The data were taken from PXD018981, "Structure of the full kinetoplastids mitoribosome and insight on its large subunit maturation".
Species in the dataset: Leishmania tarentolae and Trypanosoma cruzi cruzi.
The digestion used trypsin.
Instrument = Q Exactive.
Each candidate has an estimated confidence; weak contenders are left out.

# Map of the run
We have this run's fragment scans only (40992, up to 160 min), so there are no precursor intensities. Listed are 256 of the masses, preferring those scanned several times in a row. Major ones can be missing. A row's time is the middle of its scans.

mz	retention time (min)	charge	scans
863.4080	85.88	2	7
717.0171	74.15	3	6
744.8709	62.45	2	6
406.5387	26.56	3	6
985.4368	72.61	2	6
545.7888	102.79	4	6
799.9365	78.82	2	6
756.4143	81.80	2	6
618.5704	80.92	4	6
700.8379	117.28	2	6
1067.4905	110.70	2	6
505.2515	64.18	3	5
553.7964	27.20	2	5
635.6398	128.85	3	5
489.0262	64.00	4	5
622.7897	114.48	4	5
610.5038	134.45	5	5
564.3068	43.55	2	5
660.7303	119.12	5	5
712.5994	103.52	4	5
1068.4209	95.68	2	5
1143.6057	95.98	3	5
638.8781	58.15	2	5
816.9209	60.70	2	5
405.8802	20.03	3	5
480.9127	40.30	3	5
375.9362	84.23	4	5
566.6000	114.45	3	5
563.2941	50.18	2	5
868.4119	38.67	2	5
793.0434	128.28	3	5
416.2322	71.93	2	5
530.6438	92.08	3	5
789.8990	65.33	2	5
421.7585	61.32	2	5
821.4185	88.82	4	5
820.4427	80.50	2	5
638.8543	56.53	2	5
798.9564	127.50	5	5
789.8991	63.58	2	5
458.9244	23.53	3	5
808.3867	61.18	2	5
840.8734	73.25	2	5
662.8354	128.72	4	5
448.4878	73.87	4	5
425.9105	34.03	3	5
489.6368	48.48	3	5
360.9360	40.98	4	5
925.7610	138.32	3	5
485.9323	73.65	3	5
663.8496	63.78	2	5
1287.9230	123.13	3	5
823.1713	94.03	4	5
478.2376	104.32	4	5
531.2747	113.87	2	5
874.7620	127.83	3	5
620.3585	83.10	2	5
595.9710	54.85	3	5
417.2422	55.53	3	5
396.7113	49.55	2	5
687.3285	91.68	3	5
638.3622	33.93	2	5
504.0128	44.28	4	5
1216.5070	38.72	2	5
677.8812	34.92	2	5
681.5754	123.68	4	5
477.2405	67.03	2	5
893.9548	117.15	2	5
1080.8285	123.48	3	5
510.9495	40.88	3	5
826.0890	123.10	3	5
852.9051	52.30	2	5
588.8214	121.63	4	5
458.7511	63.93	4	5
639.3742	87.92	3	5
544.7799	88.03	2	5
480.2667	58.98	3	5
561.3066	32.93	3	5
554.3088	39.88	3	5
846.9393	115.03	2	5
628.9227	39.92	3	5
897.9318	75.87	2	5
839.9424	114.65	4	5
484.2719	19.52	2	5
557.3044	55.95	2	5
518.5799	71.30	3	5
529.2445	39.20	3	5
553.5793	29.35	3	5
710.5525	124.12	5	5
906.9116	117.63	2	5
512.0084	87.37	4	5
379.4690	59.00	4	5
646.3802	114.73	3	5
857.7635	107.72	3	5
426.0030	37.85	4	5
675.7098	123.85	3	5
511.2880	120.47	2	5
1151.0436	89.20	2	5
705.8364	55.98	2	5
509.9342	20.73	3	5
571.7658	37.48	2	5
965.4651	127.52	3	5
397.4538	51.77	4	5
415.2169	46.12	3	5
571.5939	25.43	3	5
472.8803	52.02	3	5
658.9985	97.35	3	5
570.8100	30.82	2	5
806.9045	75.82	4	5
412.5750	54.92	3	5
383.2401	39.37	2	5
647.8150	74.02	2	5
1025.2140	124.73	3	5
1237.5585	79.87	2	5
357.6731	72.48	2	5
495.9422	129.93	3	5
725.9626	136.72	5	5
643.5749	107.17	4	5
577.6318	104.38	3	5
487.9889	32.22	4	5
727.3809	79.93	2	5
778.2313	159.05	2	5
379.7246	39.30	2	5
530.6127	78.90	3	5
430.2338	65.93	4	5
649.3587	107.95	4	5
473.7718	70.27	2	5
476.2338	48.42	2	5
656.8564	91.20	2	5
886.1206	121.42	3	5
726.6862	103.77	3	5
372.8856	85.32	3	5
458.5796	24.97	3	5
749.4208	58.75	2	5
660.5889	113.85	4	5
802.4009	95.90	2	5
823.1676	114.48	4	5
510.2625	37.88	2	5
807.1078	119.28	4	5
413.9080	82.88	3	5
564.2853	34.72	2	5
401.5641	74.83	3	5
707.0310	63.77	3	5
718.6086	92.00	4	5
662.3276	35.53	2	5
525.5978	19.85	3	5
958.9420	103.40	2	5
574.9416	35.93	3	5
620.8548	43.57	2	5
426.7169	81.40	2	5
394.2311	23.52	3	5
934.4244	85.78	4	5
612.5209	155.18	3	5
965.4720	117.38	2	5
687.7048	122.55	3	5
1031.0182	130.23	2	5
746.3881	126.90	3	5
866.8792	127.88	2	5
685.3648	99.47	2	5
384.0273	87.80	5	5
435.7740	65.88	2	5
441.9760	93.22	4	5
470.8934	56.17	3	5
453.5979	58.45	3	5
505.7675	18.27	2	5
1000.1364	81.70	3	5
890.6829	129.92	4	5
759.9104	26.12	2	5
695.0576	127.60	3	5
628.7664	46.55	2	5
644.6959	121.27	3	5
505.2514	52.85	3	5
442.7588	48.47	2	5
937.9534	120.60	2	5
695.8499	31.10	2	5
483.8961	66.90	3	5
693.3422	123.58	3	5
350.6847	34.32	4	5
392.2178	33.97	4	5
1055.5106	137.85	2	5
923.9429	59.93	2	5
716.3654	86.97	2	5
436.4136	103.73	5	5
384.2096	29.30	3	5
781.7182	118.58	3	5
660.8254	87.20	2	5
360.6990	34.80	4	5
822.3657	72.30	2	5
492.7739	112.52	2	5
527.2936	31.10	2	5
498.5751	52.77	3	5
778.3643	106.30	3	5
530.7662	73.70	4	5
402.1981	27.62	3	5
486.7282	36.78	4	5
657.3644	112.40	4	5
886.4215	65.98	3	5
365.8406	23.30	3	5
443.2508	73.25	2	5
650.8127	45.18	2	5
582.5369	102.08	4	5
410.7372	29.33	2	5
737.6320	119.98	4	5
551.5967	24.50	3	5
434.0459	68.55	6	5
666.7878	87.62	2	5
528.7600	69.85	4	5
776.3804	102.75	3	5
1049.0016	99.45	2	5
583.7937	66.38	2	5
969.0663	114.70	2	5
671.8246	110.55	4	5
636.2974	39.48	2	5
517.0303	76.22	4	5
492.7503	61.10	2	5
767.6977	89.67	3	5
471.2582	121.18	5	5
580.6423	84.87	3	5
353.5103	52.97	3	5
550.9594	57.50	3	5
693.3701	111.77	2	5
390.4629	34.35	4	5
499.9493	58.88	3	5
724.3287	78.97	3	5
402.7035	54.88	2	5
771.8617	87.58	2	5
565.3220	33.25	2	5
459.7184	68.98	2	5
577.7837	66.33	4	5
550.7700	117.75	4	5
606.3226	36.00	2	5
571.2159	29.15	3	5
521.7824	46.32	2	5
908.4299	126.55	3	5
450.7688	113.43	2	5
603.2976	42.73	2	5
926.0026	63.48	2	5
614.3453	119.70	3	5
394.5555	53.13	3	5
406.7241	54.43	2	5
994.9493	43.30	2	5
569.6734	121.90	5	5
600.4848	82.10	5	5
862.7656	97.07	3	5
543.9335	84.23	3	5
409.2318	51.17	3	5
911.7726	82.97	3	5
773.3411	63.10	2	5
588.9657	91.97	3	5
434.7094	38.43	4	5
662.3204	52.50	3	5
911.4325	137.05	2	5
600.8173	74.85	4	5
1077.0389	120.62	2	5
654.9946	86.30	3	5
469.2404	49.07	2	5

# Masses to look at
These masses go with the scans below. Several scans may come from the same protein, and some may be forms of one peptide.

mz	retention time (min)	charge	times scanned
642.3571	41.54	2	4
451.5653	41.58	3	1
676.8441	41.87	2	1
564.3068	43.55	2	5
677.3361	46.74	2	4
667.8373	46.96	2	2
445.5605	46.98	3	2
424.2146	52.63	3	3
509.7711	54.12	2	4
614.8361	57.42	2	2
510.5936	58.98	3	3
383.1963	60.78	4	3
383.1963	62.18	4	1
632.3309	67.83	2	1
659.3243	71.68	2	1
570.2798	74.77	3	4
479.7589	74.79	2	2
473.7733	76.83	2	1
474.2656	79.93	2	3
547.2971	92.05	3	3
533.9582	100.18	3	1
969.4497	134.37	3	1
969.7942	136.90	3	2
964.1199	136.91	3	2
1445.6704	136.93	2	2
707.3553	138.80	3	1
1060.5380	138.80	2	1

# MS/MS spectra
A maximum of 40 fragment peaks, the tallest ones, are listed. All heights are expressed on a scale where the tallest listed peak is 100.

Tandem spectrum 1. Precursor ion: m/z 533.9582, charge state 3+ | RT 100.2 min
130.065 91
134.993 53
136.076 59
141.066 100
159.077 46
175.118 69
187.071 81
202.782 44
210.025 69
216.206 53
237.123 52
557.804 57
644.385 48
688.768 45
Top hit: ADSVLRENAAVIWR
Reliability: 80%
Close rivals: something else (confidence 20%)
Annotation:
130.065 91 unassigned
134.993 53 unassigned
136.076 59 unassigned
141.066 100 unassigned
159.077 46 a2
175.118 69 y1
187.071 81 b2
202.782 44 unassigned
210.025 69 unassigned
216.206 53 unassigned
237.123 52 unassigned
557.804 57 y9 2+
644.385 48 y5
688.768 45 unassigned

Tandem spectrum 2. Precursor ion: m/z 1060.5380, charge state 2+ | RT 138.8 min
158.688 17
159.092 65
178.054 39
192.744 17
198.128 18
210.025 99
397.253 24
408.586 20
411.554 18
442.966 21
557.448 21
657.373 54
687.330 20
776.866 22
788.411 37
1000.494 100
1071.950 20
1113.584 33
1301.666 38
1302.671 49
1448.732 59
Top hit: LGWSDLFTSLPDMPYHIK
Reliability: 90%
Annotation:
158.688 17 unassigned
159.092 65 imm. W
178.054 39 unassigned
192.744 17 unassigned
198.128 18 unassigned
210.025 99 unassigned
397.253 24 y3
408.586 20 unassigned
411.554 18 unassigned
442.966 21 unassigned
557.448 21 unassigned
657.373 54 y5
687.330 20 unassigned
776.866 22 unassigned
788.411 37 y6
1000.494 100 y8
1071.950 20 unassigned
1113.584 33 y9
1301.666 38 y11
1302.671 49 y11 isotope
1448.732 59 y12

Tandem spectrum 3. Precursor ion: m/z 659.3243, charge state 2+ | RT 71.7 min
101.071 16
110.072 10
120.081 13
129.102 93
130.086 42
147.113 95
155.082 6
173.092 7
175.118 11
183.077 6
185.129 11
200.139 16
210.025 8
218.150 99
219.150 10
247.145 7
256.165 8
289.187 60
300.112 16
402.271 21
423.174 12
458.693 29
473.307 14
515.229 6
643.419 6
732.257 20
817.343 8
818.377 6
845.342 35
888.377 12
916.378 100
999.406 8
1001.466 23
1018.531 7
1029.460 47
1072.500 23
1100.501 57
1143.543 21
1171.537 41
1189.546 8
Top hit: C(+39.99)RGTGC(+57.02)GLALAAK
Reliability: 75%
Close rivals: something else (confidence 25%)
Annotation:
101.071 16 unassigned
110.072 10 unassigned
120.081 13 unassigned
129.102 93 y1-H2O
130.086 42 y1-NH3
147.113 95 y1
155.082 6 unassigned
173.092 7 unassigned
175.118 11 unassigned
183.077 6 unassigned
185.129 11 int. LA
200.139 16 y2-H2O
210.025 8 unassigned
218.150 99 y2
219.150 10 unassigned
247.145 7 unassigned
256.165 8 int. ALA
289.187 60 y3
300.112 16 b2
402.271 21 y4
423.174 12 b8 2+
458.693 29 b9 2+
473.307 14 y5
515.229 6 b10 2+
643.419 6 y7
732.257 20 b7
817.343 8 a8
818.377 6 unassigned
845.342 35 b8
888.377 12 a9
916.378 100 b9
999.406 8 unassigned
1001.466 23 a10
1018.531 7 y11
1029.460 47 b10
1072.500 23 a11
1100.501 57 b11
1143.543 21 a12
1171.537 41 b12
1189.546 8 unassigned

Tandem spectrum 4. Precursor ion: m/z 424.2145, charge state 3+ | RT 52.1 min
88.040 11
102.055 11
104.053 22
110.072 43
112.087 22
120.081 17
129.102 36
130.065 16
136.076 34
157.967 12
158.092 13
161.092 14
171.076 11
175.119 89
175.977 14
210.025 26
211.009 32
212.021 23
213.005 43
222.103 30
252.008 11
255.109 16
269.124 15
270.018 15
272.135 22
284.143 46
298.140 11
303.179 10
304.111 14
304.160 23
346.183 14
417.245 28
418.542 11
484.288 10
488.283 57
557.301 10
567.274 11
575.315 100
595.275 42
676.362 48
Top hit: DRWHTSALER
Reliability: 99%
Annotation:
88.040 11 a1
102.055 11 imm. E
104.053 22 unassigned
110.072 43 imm. H
112.087 22 imm. R-NH3
120.081 17 unassigned
129.102 36 unassigned
130.065 16 unassigned
136.076 34 unassigned
157.967 12 unassigned
158.092 13 y1-NH3
161.092 14 unassigned
171.076 11 unassigned
175.119 89 y1
175.977 14 unassigned
210.025 26 unassigned
211.009 32 unassigned
212.021 23 unassigned
213.005 43 unassigned
222.103 30 unassigned
252.008 11 unassigned
255.109 16 b2-NH3
269.124 15 unassigned
270.018 15 unassigned
272.135 22 b2
284.143 46 unassigned
298.140 11 b4 2+
303.179 10 unassigned
304.111 14 unassigned
304.160 23 y2
346.183 14 unassigned
417.245 28 y3
418.542 11 precursor-NH3 3+
484.288 10 unassigned
488.283 57 y4
557.301 10 y5-H2O
567.274 11 a4
575.315 100 y5
595.275 42 b4
676.362 48 y6

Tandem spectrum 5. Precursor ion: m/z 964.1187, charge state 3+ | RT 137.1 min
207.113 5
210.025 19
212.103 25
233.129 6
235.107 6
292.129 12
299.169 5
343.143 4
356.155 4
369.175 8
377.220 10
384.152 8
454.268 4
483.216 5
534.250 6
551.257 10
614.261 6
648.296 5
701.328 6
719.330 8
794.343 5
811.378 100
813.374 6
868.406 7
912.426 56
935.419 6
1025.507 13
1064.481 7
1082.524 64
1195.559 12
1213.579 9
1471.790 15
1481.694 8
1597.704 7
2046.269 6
Top hit: YAGLQDASEFIVDGPNMGLTPYSGMTR
Reliability: 99%
Annotation:
207.113 5 a2
210.025 19 unassigned
212.103 25 int. PN
233.129 6 unassigned
235.107 6 b2
292.129 12 b3
299.169 5 int. GLQ
343.143 4 int. PNM
356.155 4 unassigned
369.175 8 int. VDGP
377.220 10 unassigned
384.152 8 int. DGPN
454.268 4 unassigned
483.216 5 unassigned
534.250 6 unassigned
551.257 10 y5
614.261 6 unassigned
648.296 5 b6
701.328 6 b7-H2O
719.330 8 b7
794.343 5 y7-NH3
811.378 100 y7
813.374 6 unassigned
868.406 7 unassigned
912.426 56 y8
935.419 6 b9
1025.507 13 y9
1064.481 7 b10-H2O
1082.524 64 y10
1195.559 12 b11
1213.579 9 y11
1471.790 15 unassigned
1481.694 8 y14
1597.704 7 unassigned
2046.269 6 unassigned

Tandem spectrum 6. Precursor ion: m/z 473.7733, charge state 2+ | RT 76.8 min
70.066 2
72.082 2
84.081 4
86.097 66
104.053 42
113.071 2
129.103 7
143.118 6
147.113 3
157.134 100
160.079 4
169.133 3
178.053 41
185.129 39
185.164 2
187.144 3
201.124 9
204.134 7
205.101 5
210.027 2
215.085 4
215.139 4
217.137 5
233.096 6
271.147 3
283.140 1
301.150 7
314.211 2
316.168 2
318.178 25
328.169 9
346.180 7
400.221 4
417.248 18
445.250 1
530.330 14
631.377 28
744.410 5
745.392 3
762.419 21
Top hit: ALMTLVNGK
Reliability: 99%
Annotation:
70.066 2 unassigned
72.082 2 imm. V
84.081 4 imm. K-NH3
86.097 66 imm. L/I
104.053 42 imm. M
113.071 2 unassigned
129.103 7 y1-H2O
143.118 6 unassigned
147.113 3 y1
157.134 100 a2
160.079 4 unassigned
169.133 3 unassigned
178.053 41 unassigned
185.129 39 b2
185.164 2 unassigned
187.144 3 int. TL-CO
201.124 9 unassigned
204.134 7 y2
205.101 5 int. MT-CO
210.027 2 unassigned
215.085 4 int. MT-H2O
215.139 4 int. TL
217.137 5 unassigned
233.096 6 int. MT
271.147 3 unassigned
283.140 1 unassigned
301.150 7 y3-NH3
314.211 2 unassigned
316.168 2 b3
318.178 25 y3
328.169 9 int. LMT-H2O
346.180 7 int. LMT
400.221 4 y4-NH3
417.248 18 y4
445.250 1 int. MTLV
530.330 14 y5
631.377 28 y6
744.410 5 y7-H2O
745.392 3 y7-NH3
762.419 21 y7

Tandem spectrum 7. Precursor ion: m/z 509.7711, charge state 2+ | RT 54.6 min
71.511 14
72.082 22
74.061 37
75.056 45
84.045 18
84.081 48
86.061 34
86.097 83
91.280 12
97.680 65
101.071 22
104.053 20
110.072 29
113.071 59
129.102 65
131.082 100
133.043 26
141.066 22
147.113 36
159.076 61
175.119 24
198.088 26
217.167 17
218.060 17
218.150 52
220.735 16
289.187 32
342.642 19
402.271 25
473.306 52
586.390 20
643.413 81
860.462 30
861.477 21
Top hit: GTGC(+57.02)GLALAAK
Reliability: 99%
Annotation:
71.511 14 unassigned
72.082 22 unassigned
74.061 37 imm. T
75.056 45 unassigned
84.045 18 unassigned
84.081 48 imm. K-NH3
86.061 34 unassigned
86.097 83 imm. L/I
91.280 12 unassigned
97.680 65 unassigned
101.071 22 unassigned
104.053 20 unassigned
110.072 29 unassigned
113.071 59 unassigned
129.102 65 y1-H2O
131.082 100 a2
133.043 26 imm. C(cam)
141.066 22 b2-H2O
147.113 36 y1
159.076 61 b2
175.119 24 unassigned
198.088 26 b3-H2O
217.167 17 unassigned
218.060 17 int. GC(+57.02)
218.150 52 y2
220.735 16 unassigned
289.187 32 y3
342.642 19 unassigned
402.271 25 y4
473.306 52 y5
586.390 20 y6
643.413 81 y7
860.462 30 y9
861.477 21 unassigned

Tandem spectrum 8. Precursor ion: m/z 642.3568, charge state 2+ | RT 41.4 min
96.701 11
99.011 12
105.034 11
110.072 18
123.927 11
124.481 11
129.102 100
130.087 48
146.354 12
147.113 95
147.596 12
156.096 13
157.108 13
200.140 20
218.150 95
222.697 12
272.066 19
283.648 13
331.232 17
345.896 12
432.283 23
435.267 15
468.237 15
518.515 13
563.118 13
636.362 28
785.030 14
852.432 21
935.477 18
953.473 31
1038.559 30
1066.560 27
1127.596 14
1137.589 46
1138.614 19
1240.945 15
Top hit: RHQTLSETLAK
Reliability: 99%
Annotation:
96.701 11 unassigned
99.011 12 unassigned
105.034 11 unassigned
110.072 18 imm. H
123.927 11 unassigned
124.481 11 unassigned
129.102 100 y1-H2O
130.087 48 y1-NH3
146.354 12 unassigned
147.113 95 y1
147.596 12 unassigned
156.096 13 unassigned
157.108 13 unassigned
200.140 20 y2-H2O
218.150 95 y2
222.697 12 unassigned
272.066 19 unassigned
283.648 13 unassigned
331.232 17 y3
345.896 12 unassigned
432.283 23 y4
435.267 15 unassigned
468.237 15 b8-H2O 2+
518.515 13 unassigned
563.118 13 unassigned
636.362 28 b5
785.030 14 unassigned
852.432 21 b7
935.477 18 b8-H2O
953.473 31 b8
1038.559 30 unassigned
1066.560 27 b9
1127.596 14 y10
1137.589 46 b10
1138.614 19 unassigned
1240.945 15 unassigned

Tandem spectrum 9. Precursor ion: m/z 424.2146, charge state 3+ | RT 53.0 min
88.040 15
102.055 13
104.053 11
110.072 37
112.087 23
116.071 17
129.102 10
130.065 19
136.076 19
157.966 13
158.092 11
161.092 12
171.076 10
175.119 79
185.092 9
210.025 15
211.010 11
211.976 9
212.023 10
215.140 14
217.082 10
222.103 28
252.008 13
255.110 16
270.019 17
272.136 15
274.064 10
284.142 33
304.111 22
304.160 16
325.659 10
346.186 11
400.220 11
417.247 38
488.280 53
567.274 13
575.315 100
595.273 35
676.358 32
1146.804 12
The same precursor as scan 4. Shared peaks include that scan's b2, b4, y1, y2, y3, y4, y5 and y6.
Top hit: DRWHTSALER
Reliability: 99%
Annotation:
88.040 15 a1
102.055 13 imm. E
104.053 11 unassigned
110.072 37 imm. H
112.087 23 imm. R-NH3
116.071 17 unassigned
129.102 10 unassigned
130.065 19 unassigned
136.076 19 unassigned
157.966 13 unassigned
158.092 11 y1-NH3
161.092 12 unassigned
171.076 10 unassigned
175.119 79 y1
185.092 9 unassigned
210.025 15 unassigned
211.010 11 unassigned
211.976 9 unassigned
212.023 10 unassigned
215.140 14 unassigned
217.082 10 unassigned
222.103 28 unassigned
252.008 13 unassigned
255.110 16 b2-NH3
270.019 17 unassigned
272.136 15 b2
274.064 10 unassigned
284.142 33 unassigned
304.111 22 unassigned
304.160 16 y2
325.659 10 unassigned
346.186 11 unassigned
400.220 11 y3-NH3
417.247 38 y3
488.280 53 y4
567.274 13 unassigned
575.315 100 y5
595.273 35 b4
676.358 32 y6
1146.804 12 unassigned

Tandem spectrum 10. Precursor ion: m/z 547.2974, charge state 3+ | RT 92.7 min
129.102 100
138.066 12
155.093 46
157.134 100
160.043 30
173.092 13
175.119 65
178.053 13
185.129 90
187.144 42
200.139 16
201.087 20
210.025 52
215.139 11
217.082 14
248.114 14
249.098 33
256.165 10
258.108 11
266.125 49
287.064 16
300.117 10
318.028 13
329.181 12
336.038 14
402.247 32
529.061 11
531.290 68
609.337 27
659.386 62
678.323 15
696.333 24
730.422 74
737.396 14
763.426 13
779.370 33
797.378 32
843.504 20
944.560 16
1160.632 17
Top hit: HQTLSETLAKELNR
Reliability: 99%
Annotation:
129.102 100 unassigned
138.066 12 unassigned
155.093 46 unassigned
157.134 100 int. LA-CO
160.043 30 unassigned
173.092 13 unassigned
175.119 65 y1
178.053 13 unassigned
185.129 90 int. LA
187.144 42 int. TL-CO
200.139 16 int. AK
201.087 20 unassigned
210.025 52 unassigned
215.139 11 int. TL
217.082 14 int. SE
248.114 14 b2-H2O
249.098 33 b2-NH3
256.165 10 unassigned
258.108 11 unassigned
266.125 49 b2
287.064 16 unassigned
300.117 10 unassigned
318.028 13 unassigned
329.181 12 int. AKE
336.038 14 unassigned
402.247 32 y3
529.061 11 unassigned
531.290 68 y4
609.337 27 unassigned
659.386 62 y5
678.323 15 b6-H2O
696.333 24 b6
730.422 74 y6
737.396 14 unassigned
763.426 13 unassigned
779.370 33 b7-H2O
797.378 32 b7
843.504 20 y7
944.560 16 y8
1160.632 17 y10

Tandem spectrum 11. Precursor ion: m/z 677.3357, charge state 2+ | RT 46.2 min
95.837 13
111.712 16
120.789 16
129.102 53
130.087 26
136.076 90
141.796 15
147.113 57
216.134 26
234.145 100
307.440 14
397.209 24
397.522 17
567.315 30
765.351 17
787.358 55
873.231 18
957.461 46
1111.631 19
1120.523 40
Top hit: EVDRATN(+0.98)GLYSK
Reliability: 90%
Annotation:
95.837 13 unassigned
111.712 16 unassigned
120.789 16 unassigned
129.102 53 y1-H2O
130.087 26 y1-NH3
136.076 90 imm. Y
141.796 15 unassigned
147.113 57 y1
216.134 26 y2-H2O
234.145 100 y2
307.440 14 unassigned
397.209 24 y3
397.522 17 unassigned
567.315 30 y5
765.351 17 unassigned
787.358 55 b7
873.231 18 unassigned
957.461 46 b9
1111.631 19 unassigned
1120.523 40 b10

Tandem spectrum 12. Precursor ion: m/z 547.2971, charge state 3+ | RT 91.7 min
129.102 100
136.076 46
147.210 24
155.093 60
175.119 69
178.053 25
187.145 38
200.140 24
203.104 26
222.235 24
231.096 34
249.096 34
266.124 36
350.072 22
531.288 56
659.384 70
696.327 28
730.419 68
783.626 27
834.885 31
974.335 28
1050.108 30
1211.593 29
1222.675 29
Same precursor as scan 10. Recurring here: scan 10's b2, b6, y1, y4, y5 and y6.
Top hit: HQTLSETLAKELNR
Reliability: 90%
Annotation:
129.102 100 unassigned
136.076 46 unassigned
147.210 24 unassigned
155.093 60 unassigned
175.119 69 y1
178.053 25 unassigned
187.145 38 unassigned
200.140 24 unassigned
203.104 26 unassigned
222.235 24 unassigned
231.096 34 unassigned
249.096 34 b2-NH3
266.124 36 b2
350.072 22 unassigned
531.288 56 y4
659.384 70 y5
696.327 28 b6
730.419 68 y6
783.626 27 unassigned
834.885 31 unassigned
974.335 28 unassigned
1050.108 30 unassigned
1211.593 29 unassigned
1222.675 29 unassigned

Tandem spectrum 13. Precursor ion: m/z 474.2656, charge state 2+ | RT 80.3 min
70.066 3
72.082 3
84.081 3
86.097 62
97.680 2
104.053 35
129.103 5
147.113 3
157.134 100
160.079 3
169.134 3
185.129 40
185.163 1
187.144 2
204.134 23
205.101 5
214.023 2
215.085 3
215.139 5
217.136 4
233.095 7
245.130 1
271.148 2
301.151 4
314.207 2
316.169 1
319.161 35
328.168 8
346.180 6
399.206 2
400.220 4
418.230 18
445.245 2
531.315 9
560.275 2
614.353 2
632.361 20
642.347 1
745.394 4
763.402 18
Against scan 6, the neutral mass is about 0.98 Da heavier. Recurring here: that scan's b2, b3, y1 and y2. Shifted by that mass: scan 6's y3 to 319.161, y4 to 418.230, y5 to 531.315, y6 to 632.361, y7 to 763.402.
Top hit: ALMTLVN(+0.98)GK
Reliability: 99%
Annotation:
70.066 3 unassigned
72.082 3 imm. V
84.081 3 imm. K-NH3
86.097 62 imm. L/I
97.680 2 unassigned
104.053 35 imm. M
129.103 5 y1-H2O
147.113 3 y1
157.134 100 a2
160.079 3 unassigned
169.134 3 unassigned
185.129 40 b2
185.163 1 unassigned
187.144 2 int. TL-CO
204.134 23 y2
205.101 5 int. MT-CO
214.023 2 unassigned
215.085 3 int. MT-H2O
215.139 5 int. TL
217.136 4 int. LM-CO
233.095 7 int. MT
245.130 1 int. LM
271.148 2 unassigned
301.151 4 y3-H2O
314.207 2 int. TLV
316.169 1 b3
319.161 35 y3
328.168 8 int. LMT-H2O
346.180 6 int. LMT
399.206 2 b4-H2O
400.220 4 y4-H2O
418.230 18 y4
445.245 2 int. MTLV
531.315 9 y5
560.275 2 unassigned
614.353 2 y6-H2O
632.361 20 y6
642.347 1 unassigned
745.394 4 y7-H2O
763.402 18 y7

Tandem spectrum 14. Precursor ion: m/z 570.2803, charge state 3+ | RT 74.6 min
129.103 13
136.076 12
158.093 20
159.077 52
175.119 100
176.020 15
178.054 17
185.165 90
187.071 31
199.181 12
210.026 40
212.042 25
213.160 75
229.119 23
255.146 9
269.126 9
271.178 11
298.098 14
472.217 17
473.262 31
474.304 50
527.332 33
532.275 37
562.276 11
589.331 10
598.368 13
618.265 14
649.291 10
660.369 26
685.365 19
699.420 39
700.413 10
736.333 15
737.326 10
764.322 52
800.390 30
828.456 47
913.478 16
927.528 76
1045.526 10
Top hit: DAERYEERADSVLR
Reliability: 99%
Annotation:
129.103 13 unassigned
136.076 12 imm. Y
158.093 20 y1-NH3
159.077 52 a2
175.119 100 y1
176.020 15 unassigned
178.054 17 unassigned
185.165 90 unassigned
187.071 31 b2
199.181 12 unassigned
210.026 40 unassigned
212.042 25 unassigned
213.160 75 unassigned
229.119 23 unassigned
255.146 9 unassigned
269.126 9 unassigned
271.178 11 y2-NH3
298.098 14 unassigned
472.217 17 b4
473.262 31 y8 2+
474.304 50 y4
527.332 33 unassigned
532.275 37 unassigned
562.276 11 unassigned
589.331 10 y5
598.368 13 unassigned
618.265 14 b10 2+
649.291 10 unassigned
660.369 26 y6
685.365 19 unassigned
699.420 39 unassigned
700.413 10 unassigned
736.333 15 a6
737.326 10 unassigned
764.322 52 b6
800.390 30 unassigned
828.456 47 unassigned
913.478 16 unassigned
927.528 76 unassigned
1045.526 10 unassigned

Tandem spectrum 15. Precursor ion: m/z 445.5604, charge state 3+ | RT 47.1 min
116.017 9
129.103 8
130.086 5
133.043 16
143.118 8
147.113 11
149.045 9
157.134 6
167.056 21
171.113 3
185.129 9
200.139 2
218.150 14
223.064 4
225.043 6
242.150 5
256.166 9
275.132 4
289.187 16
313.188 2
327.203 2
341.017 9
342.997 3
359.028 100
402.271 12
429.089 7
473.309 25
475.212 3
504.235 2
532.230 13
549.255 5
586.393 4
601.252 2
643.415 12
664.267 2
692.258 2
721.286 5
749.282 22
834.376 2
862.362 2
Relative to scan 7, this peptide measures about 316.13 Da heavier. The peaks in common include scan 7's y1, y2, y3, y4, y5, y6 and y7. Moved by the same mass: scan 7's b2 to 475.212 (b4 here).
Top hit: C(+57.02)RGTGC(+57.02)GLALAAK
Reliability: 99%
Annotation:
116.017 9 unassigned
129.103 8 y1-H2O
130.086 5 y1-NH3
133.043 16 a1
143.118 8 unassigned
147.113 11 y1
149.045 9 unassigned
157.134 6 unassigned
167.056 21 unassigned
171.113 3 unassigned
185.129 9 unassigned
200.139 2 y2-H2O
218.150 14 y2
223.064 4 unassigned
225.043 6 unassigned
242.150 5 int. GLA
256.166 9 int. ALA
275.132 4 unassigned
289.187 16 y3
313.188 2 unassigned
327.203 2 int. ALAA
341.017 9 unassigned
342.997 3 unassigned
359.028 100 unassigned
402.271 12 y4
429.089 7 unassigned
473.309 25 y5
475.212 3 b4
504.235 2 a5
532.230 13 b5
549.255 5 unassigned
586.393 4 y6
601.252 2 unassigned
643.415 12 y7
664.267 2 a6
692.258 2 b6
721.286 5 a7
749.282 22 b7
834.376 2 a8
862.362 2 b8

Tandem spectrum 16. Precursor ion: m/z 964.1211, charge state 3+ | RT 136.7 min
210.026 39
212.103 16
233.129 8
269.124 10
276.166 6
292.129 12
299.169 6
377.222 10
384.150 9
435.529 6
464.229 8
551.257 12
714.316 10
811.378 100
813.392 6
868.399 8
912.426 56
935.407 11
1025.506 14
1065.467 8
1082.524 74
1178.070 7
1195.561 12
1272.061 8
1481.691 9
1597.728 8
The same precursor as scan 5 and at about the same time. Shared peaks include scan 5's b9, b11, y5, y7, y8, y9, y10 and y14.
Top hit: YAGLQDASEFIVDGPNMGLTPYSGMTR
Reliability: 90%
Annotation:
210.026 39 unassigned
212.103 16 int. PN
233.129 8 unassigned
269.124 10 int. GPN
276.166 6 y2
292.129 12 b3
299.169 6 int. GLQ
377.222 10 unassigned
384.150 9 int. DGPN
435.529 6 unassigned
464.229 8 y4
551.257 12 y5
714.316 10 y6
811.378 100 y7
813.392 6 unassigned
868.399 8 unassigned
912.426 56 y8
935.407 11 b9
1025.506 14 y9
1065.467 8 b10-NH3
1082.524 74 y10
1178.070 7 unassigned
1195.561 12 b11
1272.061 8 unassigned
1481.691 9 y14
1597.728 8 unassigned

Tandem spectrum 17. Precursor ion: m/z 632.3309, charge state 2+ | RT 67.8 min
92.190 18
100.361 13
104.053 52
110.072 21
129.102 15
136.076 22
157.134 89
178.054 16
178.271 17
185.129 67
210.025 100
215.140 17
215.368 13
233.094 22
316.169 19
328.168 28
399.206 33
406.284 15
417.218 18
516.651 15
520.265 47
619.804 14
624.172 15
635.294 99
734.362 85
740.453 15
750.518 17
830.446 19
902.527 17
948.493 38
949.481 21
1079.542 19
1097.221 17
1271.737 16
Relative to scan 13, the neutral mass is about 316.13 Da heavier. The peaks in common include scan 13's b2 and b3. Shifted by that mass: that scan's y2 to 520.265 (y4 here), y3 to 635.294 (y5 here), y4 to 734.362 (y6 here), y6 to 948.493 (y8 here), y7 to 1079.542 (y9 here).
Top hit: ALMTLVN(+0.98)GKC(+57.02)R
Reliability: 99%
Annotation:
92.190 18 unassigned
100.361 13 unassigned
104.053 52 imm. M
110.072 21 unassigned
129.102 15 unassigned
136.076 22 unassigned
157.134 89 a2
178.054 16 unassigned
178.271 17 unassigned
185.129 67 b2
210.025 100 unassigned
215.140 17 int. TL
215.368 13 unassigned
233.094 22 int. MT
316.169 19 b3
328.168 28 unassigned
399.206 33 b4-H2O
406.284 15 unassigned
417.218 18 b4
516.651 15 unassigned
520.265 47 y4
619.804 14 unassigned
624.172 15 unassigned
635.294 99 y5
734.362 85 y6
740.453 15 unassigned
750.518 17 unassigned
830.446 19 unassigned
902.527 17 unassigned
948.493 38 y8
949.481 21 unassigned
1079.542 19 y9
1097.221 17 unassigned
1271.737 16 unassigned

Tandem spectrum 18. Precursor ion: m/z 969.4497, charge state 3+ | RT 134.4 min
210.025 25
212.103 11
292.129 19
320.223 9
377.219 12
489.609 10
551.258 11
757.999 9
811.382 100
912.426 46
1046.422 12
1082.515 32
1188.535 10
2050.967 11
Against scan 16, the neutral mass is about 15.99 Da heavier. Recurring here: scan 16's b3, y5, y7, y8 and y10.
Top hit: YAGLQDASEFIVDGPNM(+15.99)GLTPYSGMTR
Reliability: 60%
Close rivals: something else (confidence 40%)
Annotation:
210.025 25 unassigned
212.103 11 int. PN
292.129 19 b3
320.223 9 unassigned
377.219 12 unassigned
489.609 10 unassigned
551.258 11 y5
757.999 9 unassigned
811.382 100 y7
912.426 46 y8
1046.422 12 unassigned
1082.515 32 y10
1188.535 10 unassigned
2050.967 11 unassigned

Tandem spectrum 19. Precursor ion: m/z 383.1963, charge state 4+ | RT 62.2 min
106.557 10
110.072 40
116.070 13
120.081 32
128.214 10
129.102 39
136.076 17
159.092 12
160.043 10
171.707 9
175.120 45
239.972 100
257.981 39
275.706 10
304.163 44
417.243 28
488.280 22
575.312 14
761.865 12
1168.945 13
Against scan 9, the neutral mass is about 259.13 Da heavier. The peaks in common include that scan's y1, y2, y3, y4 and y5.
Top hit: MKDRWHTSALER
Reliability: 90%
Annotation:
106.557 10 unassigned
110.072 40 imm. H
116.070 13 unassigned
120.081 32 unassigned
128.214 10 unassigned
129.102 39 unassigned
136.076 17 unassigned
159.092 12 imm. W
160.043 10 unassigned
171.707 9 unassigned
175.120 45 y1
239.972 100 unassigned
257.981 39 unassigned
275.706 10 unassigned
304.163 44 y2
417.243 28 y3
488.280 22 y4
575.312 14 y5
761.865 12 unassigned
1168.945 13 unassigned

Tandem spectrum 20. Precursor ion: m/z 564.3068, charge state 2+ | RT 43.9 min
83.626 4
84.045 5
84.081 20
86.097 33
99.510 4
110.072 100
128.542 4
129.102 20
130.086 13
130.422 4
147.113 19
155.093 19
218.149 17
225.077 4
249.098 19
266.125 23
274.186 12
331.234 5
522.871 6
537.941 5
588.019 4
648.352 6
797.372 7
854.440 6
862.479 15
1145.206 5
Compared with scan 8, this peptide measures about 156.10 Da lighter. The peaks in common include that scan's y1, y2 and y3. Moved by the same mass: scan 8's b8 to 797.372 (b7 here).
Top hit: HQTLSETLAK
Reliability: 99%
Annotation:
83.626 4 unassigned
84.045 5 imm. E-H2O
84.081 20 imm. K-NH3
86.097 33 imm. L/I
99.510 4 unassigned
110.072 100 imm. H
128.542 4 unassigned
129.102 20 y1-H2O
130.086 13 y1-NH3
130.422 4 unassigned
147.113 19 y1
155.093 19 unassigned
218.149 17 y2
225.077 4 unassigned
249.098 19 b2-NH3
266.125 23 b2
274.186 12 unassigned
331.234 5 y3
522.871 6 unassigned
537.941 5 unassigned
588.019 4 unassigned
648.352 6 y6
797.372 7 b7
854.440 6 unassigned
862.479 15 y8
1145.206 5 unassigned

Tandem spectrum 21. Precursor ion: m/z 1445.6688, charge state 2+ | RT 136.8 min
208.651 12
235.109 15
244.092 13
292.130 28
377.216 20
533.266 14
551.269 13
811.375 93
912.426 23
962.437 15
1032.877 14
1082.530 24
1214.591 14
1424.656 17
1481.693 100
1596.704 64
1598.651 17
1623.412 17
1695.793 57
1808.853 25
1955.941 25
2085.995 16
The same neutral mass as scan 5, at another charge and at about the same time. Recurring here: scan 5's b2, b3, y5, y7, y8, y10 and y14.
Top hit: YAGLQDASEFIVDGPNMGLTPYSGMTR
Reliability: 99%
Annotation:
208.651 12 unassigned
235.109 15 b2
244.092 13 int. QD
292.130 28 b3
377.216 20 unassigned
533.266 14 b5
551.269 13 y5
811.375 93 y7
912.426 23 y8
962.437 15 unassigned
1032.877 14 unassigned
1082.530 24 y10
1214.591 14 unassigned
1424.656 17 y13
1481.693 100 y14
1596.704 64 y15
1598.651 17 unassigned
1623.412 17 unassigned
1695.793 57 y16
1808.853 25 y17
1955.941 25 y18
2085.995 16 unassigned

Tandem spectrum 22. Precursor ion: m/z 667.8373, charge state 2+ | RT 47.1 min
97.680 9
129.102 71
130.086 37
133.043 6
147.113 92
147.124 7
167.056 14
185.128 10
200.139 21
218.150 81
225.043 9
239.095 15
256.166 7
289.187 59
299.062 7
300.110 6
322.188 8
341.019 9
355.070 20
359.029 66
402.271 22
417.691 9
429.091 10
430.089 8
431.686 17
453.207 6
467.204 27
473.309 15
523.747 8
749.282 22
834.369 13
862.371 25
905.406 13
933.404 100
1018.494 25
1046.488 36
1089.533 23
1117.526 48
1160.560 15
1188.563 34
Same neutral mass as scan 15, at another charge and at about the same time. Recurring here: that scan's b7, b8, y1, y2, y3, y4 and y5.
Top hit: C(+57.02)RGTGC(+57.02)GLALAAK
Reliability: 99%
Annotation:
97.680 9 unassigned
129.102 71 y1-H2O
130.086 37 y1-NH3
133.043 6 a1
147.113 92 y1
147.124 7 unassigned
167.056 14 unassigned
185.128 10 int. LA
200.139 21 y2-H2O
218.150 81 y2
225.043 9 unassigned
239.095 15 unassigned
256.166 7 int. ALA
289.187 59 y3
299.062 7 unassigned
300.110 6 b2-NH3
322.188 8 unassigned
341.019 9 unassigned
355.070 20 unassigned
359.029 66 unassigned
402.271 22 y4
417.691 9 unassigned
429.091 10 unassigned
430.089 8 unassigned
431.686 17 b8 2+
453.207 6 unassigned
467.204 27 b9 2+
473.309 15 y5
523.747 8 b10 2+
749.282 22 b7
834.369 13 a8
862.371 25 b8
905.406 13 a9
933.404 100 b9
1018.494 25 a10
1046.488 36 b10
1089.533 23 a11
1117.526 48 b11
1160.560 15 a12
1188.563 34 b12

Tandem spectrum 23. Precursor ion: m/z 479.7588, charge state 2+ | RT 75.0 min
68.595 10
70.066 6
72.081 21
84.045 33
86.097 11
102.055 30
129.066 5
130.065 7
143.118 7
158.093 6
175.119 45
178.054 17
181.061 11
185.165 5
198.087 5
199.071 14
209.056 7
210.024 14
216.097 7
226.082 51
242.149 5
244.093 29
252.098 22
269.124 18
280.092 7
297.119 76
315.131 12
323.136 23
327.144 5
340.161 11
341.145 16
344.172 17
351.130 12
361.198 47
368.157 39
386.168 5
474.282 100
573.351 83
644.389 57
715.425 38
Top hit: ENAAVIWR
Reliability: 99%
Annotation:
68.595 10 unassigned
70.066 6 unassigned
72.081 21 imm. V
84.045 33 imm. E-H2O
86.097 11 imm. L/I
102.055 30 a1
129.066 5 unassigned
130.065 7 unassigned
143.118 7 unassigned
158.093 6 y1-NH3
175.119 45 y1
178.054 17 unassigned
181.061 11 unassigned
185.165 5 unassigned
198.087 5 unassigned
199.071 14 unassigned
209.056 7 unassigned
210.024 14 unassigned
216.097 7 a2
226.082 51 b2-H2O
242.149 5 int. AAV
244.093 29 b2
252.098 22 unassigned
269.124 18 unassigned
280.092 7 unassigned
297.119 76 b3-H2O
315.131 12 b3
323.136 23 unassigned
327.144 5 unassigned
340.161 11 unassigned
341.145 16 unassigned
344.172 17 y2-NH3
351.130 12 unassigned
361.198 47 y2
368.157 39 b4-H2O
386.168 5 b4
474.282 100 y3
573.351 83 y4
644.389 57 y5
715.425 38 y6

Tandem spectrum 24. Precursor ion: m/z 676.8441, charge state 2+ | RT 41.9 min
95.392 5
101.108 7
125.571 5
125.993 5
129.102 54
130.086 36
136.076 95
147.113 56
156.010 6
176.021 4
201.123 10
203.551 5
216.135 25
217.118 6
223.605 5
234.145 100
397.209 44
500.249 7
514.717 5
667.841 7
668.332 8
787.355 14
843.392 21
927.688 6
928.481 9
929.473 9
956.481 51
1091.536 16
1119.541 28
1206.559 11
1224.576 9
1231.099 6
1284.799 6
Relative to scan 11, this peptide measures about 0.98 Da lighter. Shared peaks include scan 11's y1, y2 and y3. Moved by the same mass: scan 11's b9 to 956.481, b10 to 1119.541.
Top hit: EVDRATNGLYSK
Reliability: 90%
Annotation:
95.392 5 unassigned
101.108 7 imm. K
125.571 5 unassigned
125.993 5 unassigned
129.102 54 y1-H2O
130.086 36 y1-NH3
136.076 95 imm. Y
147.113 56 y1
156.010 6 unassigned
176.021 4 unassigned
201.123 10 a2
203.551 5 unassigned
216.135 25 y2-H2O
217.118 6 y2-NH3
223.605 5 unassigned
234.145 100 y2
397.209 44 y3
500.249 7 b4
514.717 5 unassigned
667.841 7 precursor-H2O 2+
668.332 8 precursor-NH3 2+
787.355 14 unassigned
843.392 21 b8
927.688 6 unassigned
928.481 9 a9
929.473 9 unassigned
956.481 51 b9
1091.536 16 unassigned
1119.541 28 b10
1206.559 11 b11
1224.576 9 unassigned
1231.099 6 unassigned
1284.799 6 unassigned

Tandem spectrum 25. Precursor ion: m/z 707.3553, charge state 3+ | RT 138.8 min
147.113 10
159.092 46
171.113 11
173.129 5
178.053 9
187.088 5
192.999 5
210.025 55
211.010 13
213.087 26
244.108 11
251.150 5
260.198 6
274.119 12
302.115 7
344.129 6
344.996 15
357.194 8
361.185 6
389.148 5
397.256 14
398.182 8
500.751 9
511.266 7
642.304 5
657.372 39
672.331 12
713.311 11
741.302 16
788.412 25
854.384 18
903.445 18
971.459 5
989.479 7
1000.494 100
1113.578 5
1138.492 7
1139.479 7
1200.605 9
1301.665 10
The same neutral mass as scan 2, at another charge and at about the same time. Shared peaks include scan 2's y3, y5, y6, y8, y9 and y11.
Top hit: LGWSDLFTSLPDMPYHIK
Reliability: 99%
Annotation:
147.113 10 y1
159.092 46 imm. W
171.113 11 b2
173.129 5 unassigned
178.053 9 unassigned
187.088 5 unassigned
192.999 5 unassigned
210.025 55 unassigned
211.010 13 unassigned
213.087 26 int. PD
244.108 11 int. GW
251.150 5 int. HI
260.198 6 y2
274.119 12 int. WS
302.115 7 unassigned
344.129 6 int. PDM
344.996 15 unassigned
357.194 8 b3
361.185 6 unassigned
389.148 5 int. WSD
397.256 14 y3
398.182 8 int. PYH
500.751 9 y8 2+
511.266 7 int. PYHI
642.304 5 unassigned
657.372 39 y5
672.331 12 b6
713.311 11 unassigned
741.302 16 int. PDMPYH
788.412 25 y6
854.384 18 unassigned
903.445 18 y7
971.459 5 unassigned
989.479 7 b9-H2O
1000.494 100 y8
1113.578 5 y9
1138.492 7 unassigned
1139.479 7 unassigned
1200.605 9 y10
1301.665 10 y11

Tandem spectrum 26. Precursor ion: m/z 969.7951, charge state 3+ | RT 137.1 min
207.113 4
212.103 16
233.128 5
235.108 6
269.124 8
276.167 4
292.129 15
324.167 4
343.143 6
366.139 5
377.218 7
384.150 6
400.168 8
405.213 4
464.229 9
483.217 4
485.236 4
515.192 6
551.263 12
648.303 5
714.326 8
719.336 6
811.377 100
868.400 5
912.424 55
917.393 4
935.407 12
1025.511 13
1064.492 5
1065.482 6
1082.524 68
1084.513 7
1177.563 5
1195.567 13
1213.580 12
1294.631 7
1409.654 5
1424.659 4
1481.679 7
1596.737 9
Top hit: YAGLQDASEFIVDGPNM(+15.99)GLTPYSGMTR selected as M+1
Reliability: 85%
Close rivals: something else (confidence 15%)
Annotation:
207.113 4 a2
212.103 16 int. PN
233.128 5 unassigned
235.108 6 b2
269.124 8 int. GPN
276.167 4 y2
292.129 15 b3
324.167 4 unassigned
343.143 6 unassigned
366.139 5 unassigned
377.218 7 a4
384.150 6 int. DGPN
400.168 8 unassigned
405.213 4 b4
464.229 9 y4
483.217 4 unassigned
485.236 4 unassigned
515.192 6 unassigned
551.263 12 y5
648.303 5 b6
714.326 8 y6
719.336 6 b7
811.377 100 y7
868.400 5 unassigned
912.424 55 y8
917.393 4 b9-H2O
935.407 12 b9
1025.511 13 y9
1064.492 5 unassigned
1065.482 6 unassigned
1082.524 68 y10
1084.513 7 unassigned
1177.563 5 b11-H2O
1195.567 13 b11
1213.580 12 unassigned
1294.631 7 b12
1409.654 5 b13
1424.659 4 unassigned
1481.679 7 unassigned
1596.737 9 unassigned

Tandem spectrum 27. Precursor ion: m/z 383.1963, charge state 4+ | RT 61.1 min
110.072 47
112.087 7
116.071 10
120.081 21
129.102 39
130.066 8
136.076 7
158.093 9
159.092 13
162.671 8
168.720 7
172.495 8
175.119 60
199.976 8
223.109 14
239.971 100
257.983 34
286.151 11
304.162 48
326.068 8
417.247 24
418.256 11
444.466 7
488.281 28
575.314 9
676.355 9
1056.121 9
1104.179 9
The same precursor as scan 19. Shared peaks include that scan's y1, y2, y3, y4 and y5.
Top hit: MKDRWHTSALER
Reliability: 98%
Annotation:
110.072 47 imm. H
112.087 7 imm. R-NH3
116.071 10 unassigned
120.081 21 unassigned
129.102 39 unassigned
130.066 8 unassigned
136.076 7 unassigned
158.093 9 y1-NH3
159.092 13 imm. W
162.671 8 unassigned
168.720 7 unassigned
172.495 8 unassigned
175.119 60 y1
199.976 8 unassigned
223.109 14 unassigned
239.971 100 unassigned
257.983 34 unassigned
286.151 11 y2-H2O
304.162 48 y2
326.068 8 unassigned
417.247 24 y3
418.256 11 unassigned
444.466 7 unassigned
488.281 28 y4
575.314 9 y5
676.355 9 y6
1056.121 9 unassigned
1104.179 9 unassigned

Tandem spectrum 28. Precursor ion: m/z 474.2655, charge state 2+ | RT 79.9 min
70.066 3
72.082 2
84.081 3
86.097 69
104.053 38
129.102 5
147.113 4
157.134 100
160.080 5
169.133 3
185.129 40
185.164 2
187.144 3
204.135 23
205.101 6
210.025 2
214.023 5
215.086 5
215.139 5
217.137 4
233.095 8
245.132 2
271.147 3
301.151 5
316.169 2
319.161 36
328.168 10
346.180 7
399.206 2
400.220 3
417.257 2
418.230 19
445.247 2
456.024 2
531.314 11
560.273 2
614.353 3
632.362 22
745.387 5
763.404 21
The same precursor as scan 13 and at about the same time. Shared peaks include that scan's b3, y1, y2, y3, y4, y5, y6 and y7.
Top hit: ALMTLVN(+0.98)GK
Reliability: 99%
Annotation:
70.066 3 unassigned
72.082 2 imm. V
84.081 3 imm. K-NH3
86.097 69 imm. L/I
104.053 38 imm. M
129.102 5 y1-H2O
147.113 4 y1
157.134 100 a2
160.080 5 unassigned
169.133 3 unassigned
185.129 40 b2
185.164 2 unassigned
187.144 3 int. TL-CO
204.135 23 y2
205.101 6 int. MT-CO
210.025 2 unassigned
214.023 5 unassigned
215.086 5 int. MT-H2O
215.139 5 int. TL
217.137 4 int. LM-CO
233.095 8 int. MT
245.132 2 int. LM
271.147 3 unassigned
301.151 5 y3-H2O
316.169 2 b3
319.161 36 y3
328.168 10 int. LMT-H2O
346.180 7 int. LMT
399.206 2 b4-H2O
400.220 3 y4-H2O
417.257 2 unassigned
418.230 19 y4
445.247 2 int. MTLV
456.024 2 unassigned
531.314 11 y5
560.273 2 unassigned
614.353 3 y6-H2O
632.362 22 y6
745.387 5 y7-H2O
763.404 21 y7

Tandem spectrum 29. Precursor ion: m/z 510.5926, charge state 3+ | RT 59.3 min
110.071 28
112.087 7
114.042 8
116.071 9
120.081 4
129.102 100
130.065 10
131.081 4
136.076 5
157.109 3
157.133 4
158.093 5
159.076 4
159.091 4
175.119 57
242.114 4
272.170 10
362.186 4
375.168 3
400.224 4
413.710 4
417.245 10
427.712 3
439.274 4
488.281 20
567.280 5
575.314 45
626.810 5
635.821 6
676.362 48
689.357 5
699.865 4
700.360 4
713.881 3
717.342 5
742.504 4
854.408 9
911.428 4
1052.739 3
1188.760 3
Same neutral mass as scan 19, in a different charge state, but 3 min earlier. The peaks in common include that scan's y1, y3, y4 and y5.
Top hit: MKDRWHTSALER
Reliability: 99%
Annotation:
110.071 28 imm. H
112.087 7 imm. R-NH3
114.042 8 unassigned
116.071 9 unassigned
120.081 4 unassigned
129.102 100 unassigned
130.065 10 unassigned
131.081 4 int. SA-CO
136.076 5 unassigned
157.109 3 y1-H2O
157.133 4 unassigned
158.093 5 y1-NH3
159.076 4 int. SA
159.091 4 imm. W
175.119 57 y1
242.114 4 unassigned
272.170 10 unassigned
362.186 4 unassigned
375.168 3 b3
400.224 4 unassigned
413.710 4 unassigned
417.245 10 y3
427.712 3 b6 2+
439.274 4 unassigned
488.281 20 y4
567.280 5 unassigned
575.314 45 y5
626.810 5 y10-H2O 2+
635.821 6 y10 2+
676.362 48 y6
689.357 5 a5
699.865 4 y11 2+
700.360 4 unassigned
713.881 3 unassigned
717.342 5 b5
742.504 4 unassigned
854.408 9 b6
911.428 4 unassigned
1052.739 3 unassigned
1188.760 3 unassigned

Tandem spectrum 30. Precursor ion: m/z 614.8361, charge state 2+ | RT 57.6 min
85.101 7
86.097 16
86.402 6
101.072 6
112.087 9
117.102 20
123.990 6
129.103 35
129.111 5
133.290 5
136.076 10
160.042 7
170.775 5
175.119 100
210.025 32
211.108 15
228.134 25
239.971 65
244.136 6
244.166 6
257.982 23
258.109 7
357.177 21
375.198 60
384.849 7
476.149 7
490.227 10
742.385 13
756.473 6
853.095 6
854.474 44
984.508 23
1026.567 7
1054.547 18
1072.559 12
Top hit: VQELLRDAER
Reliability: 99%
Annotation:
85.101 7 unassigned
86.097 16 imm. L/I
86.402 6 unassigned
101.072 6 imm. Q
112.087 9 imm. R-NH3
117.102 20 unassigned
123.990 6 unassigned
129.103 35 unassigned
129.111 5 unassigned
133.290 5 unassigned
136.076 10 unassigned
160.042 7 unassigned
170.775 5 unassigned
175.119 100 y1
210.025 32 unassigned
211.108 15 b2-NH3
228.134 25 b2
239.971 65 unassigned
244.136 6 unassigned
244.166 6 unassigned
257.982 23 unassigned
258.109 7 int. QE
357.177 21 b3
375.198 60 y3
384.849 7 unassigned
476.149 7 unassigned
490.227 10 y4
742.385 13 y6-NH3
756.473 6 unassigned
853.095 6 unassigned
854.474 44 b7
984.508 23 y8-NH3
1026.567 7 unassigned
1054.547 18 b9
1072.559 12 unassigned

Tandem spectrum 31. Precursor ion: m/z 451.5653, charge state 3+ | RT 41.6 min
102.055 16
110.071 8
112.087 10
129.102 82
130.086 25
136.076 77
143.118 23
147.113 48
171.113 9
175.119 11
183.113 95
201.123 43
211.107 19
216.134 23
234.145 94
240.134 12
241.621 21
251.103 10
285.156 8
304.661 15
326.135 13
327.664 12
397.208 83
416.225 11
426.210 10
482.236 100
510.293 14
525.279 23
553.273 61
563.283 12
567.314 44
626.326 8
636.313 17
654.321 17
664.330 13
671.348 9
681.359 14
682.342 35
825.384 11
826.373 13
The same neutral mass as scan 24, at another charge and at about the same time. Shared peaks include that scan's y1, y2 and y3.
Top hit: EVDRATNGLYSK
Reliability: 99%
Annotation:
102.055 16 a1
110.071 8 unassigned
112.087 10 imm. R-NH3
129.102 82 y1-H2O
130.086 25 y1-NH3
136.076 77 imm. Y
143.118 23 int. GL-CO
147.113 48 y1
171.113 9 int. GL
175.119 11 unassigned
183.113 95 unassigned
201.123 43 a2
211.107 19 b2-H2O
216.134 23 y2-H2O
234.145 94 y2
240.134 12 unassigned
241.621 21 b4-H2O 2+
251.103 10 int. YS
285.156 8 int. NGL
304.661 15 unassigned
326.135 13 b3-H2O
327.664 12 b6-H2O 2+
397.208 83 y3
416.225 11 unassigned
426.210 10 unassigned
482.236 100 b4-H2O
510.293 14 y4
525.279 23 unassigned
553.273 61 b5-H2O
563.283 12 unassigned
567.314 44 y5
626.326 8 unassigned
636.313 17 unassigned
654.321 17 b6-H2O
664.330 13 y6-NH3
671.348 9 unassigned
681.359 14 y6
682.342 35 unassigned
825.384 11 b8-H2O
826.373 13 b8-NH3

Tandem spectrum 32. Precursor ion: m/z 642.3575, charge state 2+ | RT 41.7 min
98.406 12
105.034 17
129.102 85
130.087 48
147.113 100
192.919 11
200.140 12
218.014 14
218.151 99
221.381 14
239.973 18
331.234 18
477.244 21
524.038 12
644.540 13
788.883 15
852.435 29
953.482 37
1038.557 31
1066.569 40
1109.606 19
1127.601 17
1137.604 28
The same precursor as scan 8 and at about the same time. Shared peaks include scan 8's b7, b8, b9, b10, y1, y2, y3 and y10.
Top hit: RHQTLSETLAK
Reliability: 99%
Annotation:
98.406 12 unassigned
105.034 17 unassigned
129.102 85 y1-H2O
130.087 48 y1-NH3
147.113 100 y1
192.919 11 unassigned
200.140 12 y2-H2O
218.014 14 unassigned
218.151 99 y2
221.381 14 unassigned
239.973 18 unassigned
331.234 18 y3
477.244 21 b8 2+
524.038 12 unassigned
644.540 13 unassigned
788.883 15 unassigned
852.435 29 b7
953.482 37 b8
1038.557 31 unassigned
1066.569 40 b9
1109.606 19 y10-H2O
1127.601 17 y10
1137.604 28 b10

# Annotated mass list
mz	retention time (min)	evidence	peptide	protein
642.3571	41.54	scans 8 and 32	RHQTLSETLAK	Enoyl-CoA hydratase/isomerase domain-containing protein (A0A640KUU3)
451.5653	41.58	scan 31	EVDRATNGLYSK	Enoyl-CoA hydratase/isomerase domain-containing protein (A0A640KUU3)
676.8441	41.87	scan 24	EVDRATNGLYSK	Enoyl-CoA hydratase/isomerase domain-containing protein (A0A640KUU3)
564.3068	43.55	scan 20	HQTLSETLAK	Enoyl-CoA hydratase/isomerase domain-containing protein (A0A640KUU3)
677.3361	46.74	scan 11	EVDRATN(+0.98)GLYSK	Enoyl-CoA hydratase/isomerase domain-containing protein (A0A640KUU3)
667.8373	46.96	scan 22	C(+57.02)RGTGC(+57.02)GLALAAK	Enoyl-CoA hydratase/isomerase domain-containing protein (A0A640KUU3)
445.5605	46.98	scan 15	C(+57.02)RGTGC(+57.02)GLALAAK	Enoyl-CoA hydratase/isomerase domain-containing protein (A0A640KUU3)
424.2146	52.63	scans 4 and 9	DRWHTSALER	Enoyl-CoA hydratase/isomerase domain-containing protein (A0A640KUU3)
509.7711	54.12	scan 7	GTGC(+57.02)GLALAAK	Enoyl-CoA hydratase/isomerase domain-containing protein (A0A640KUU3)
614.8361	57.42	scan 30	VQELLRDAER	Enoyl-CoA hydratase/isomerase domain-containing protein (A0A640KUU3)
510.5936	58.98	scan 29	MKDRWHTSALER	Enoyl-CoA hydratase/isomerase domain-containing protein (A0A640KUU3)
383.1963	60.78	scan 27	MKDRWHTSALER	Enoyl-CoA hydratase/isomerase domain-containing protein (A0A640KUU3)
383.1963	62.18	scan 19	MKDRWHTSALER	Enoyl-CoA hydratase/isomerase domain-containing protein (A0A640KUU3)
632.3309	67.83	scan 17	ALMTLVN(+0.98)GKC(+57.02)R	Enoyl-CoA hydratase/isomerase domain-containing protein (A0A640KUU3)
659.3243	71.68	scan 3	C(+39.99)RGTGC(+57.02)GLALAAK (uncertain)	Enoyl-CoA hydratase/isomerase domain-containing protein (A0A640KUU3), if the peptide is right
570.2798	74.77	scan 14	DAERYEERADSVLR	Enoyl-CoA hydratase/isomerase domain-containing protein (A0A640KUU3)
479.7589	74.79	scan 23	ENAAVIWR	Enoyl-CoA hydratase/isomerase domain-containing protein (A0A640KUU3)
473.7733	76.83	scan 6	ALMTLVNGK	Enoyl-CoA hydratase/isomerase domain-containing protein (A0A640KUU3)
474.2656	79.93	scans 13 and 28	ALMTLVN(+0.98)GK	Enoyl-CoA hydratase/isomerase domain-containing protein (A0A640KUU3)
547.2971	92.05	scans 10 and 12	HQTLSETLAKELNR	Enoyl-CoA hydratase/isomerase domain-containing protein (A0A640KUU3)
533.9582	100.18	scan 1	ADSVLRENAAVIWR (uncertain)	Enoyl-CoA hydratase/isomerase domain-containing protein (A0A640KUU3), if the peptide is right
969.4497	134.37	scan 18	YAGLQDASEFIVDGPNM(+15.99)GLTPYSGMTR (uncertain)	Enoyl-CoA hydratase/isomerase domain-containing protein (A0A640KUU3), if the peptide is right
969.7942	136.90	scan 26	YAGLQDASEFIVDGPNM(+15.99)GLTPYSGMTR selected as M+1	Enoyl-CoA hydratase/isomerase domain-containing protein (A0A640KUU3)
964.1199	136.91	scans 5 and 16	YAGLQDASEFIVDGPNMGLTPYSGMTR	Enoyl-CoA hydratase/isomerase domain-containing protein (A0A640KUU3)
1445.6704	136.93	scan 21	YAGLQDASEFIVDGPNMGLTPYSGMTR	Enoyl-CoA hydratase/isomerase domain-containing protein (A0A640KUU3)
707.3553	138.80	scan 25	LGWSDLFTSLPDMPYHIK	Enoyl-CoA hydratase/isomerase domain-containing protein (A0A640KUU3)
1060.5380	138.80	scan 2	LGWSDLFTSLPDMPYHIK	Enoyl-CoA hydratase/isomerase domain-containing protein (A0A640KUU3)

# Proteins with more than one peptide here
- Scans 2, 4, 5, 6, 7, 8, 9, 10, 11, 12, 13, 14, 15, 16, 17, 19, 20, 21, 22, 23, 24, 25, 26, 27, 28, 29, 30, 31 and 32: 15 peptides of Enoyl-CoA hydratase/isomerase domain-containing protein (LtaPh_3633800, A0A640KUU3). These scans cover residues 260-286, 342-369, 376-424, 457-474 and 502-513 of its 1170 residues. Scans 1, 3 and 18 may belong here too.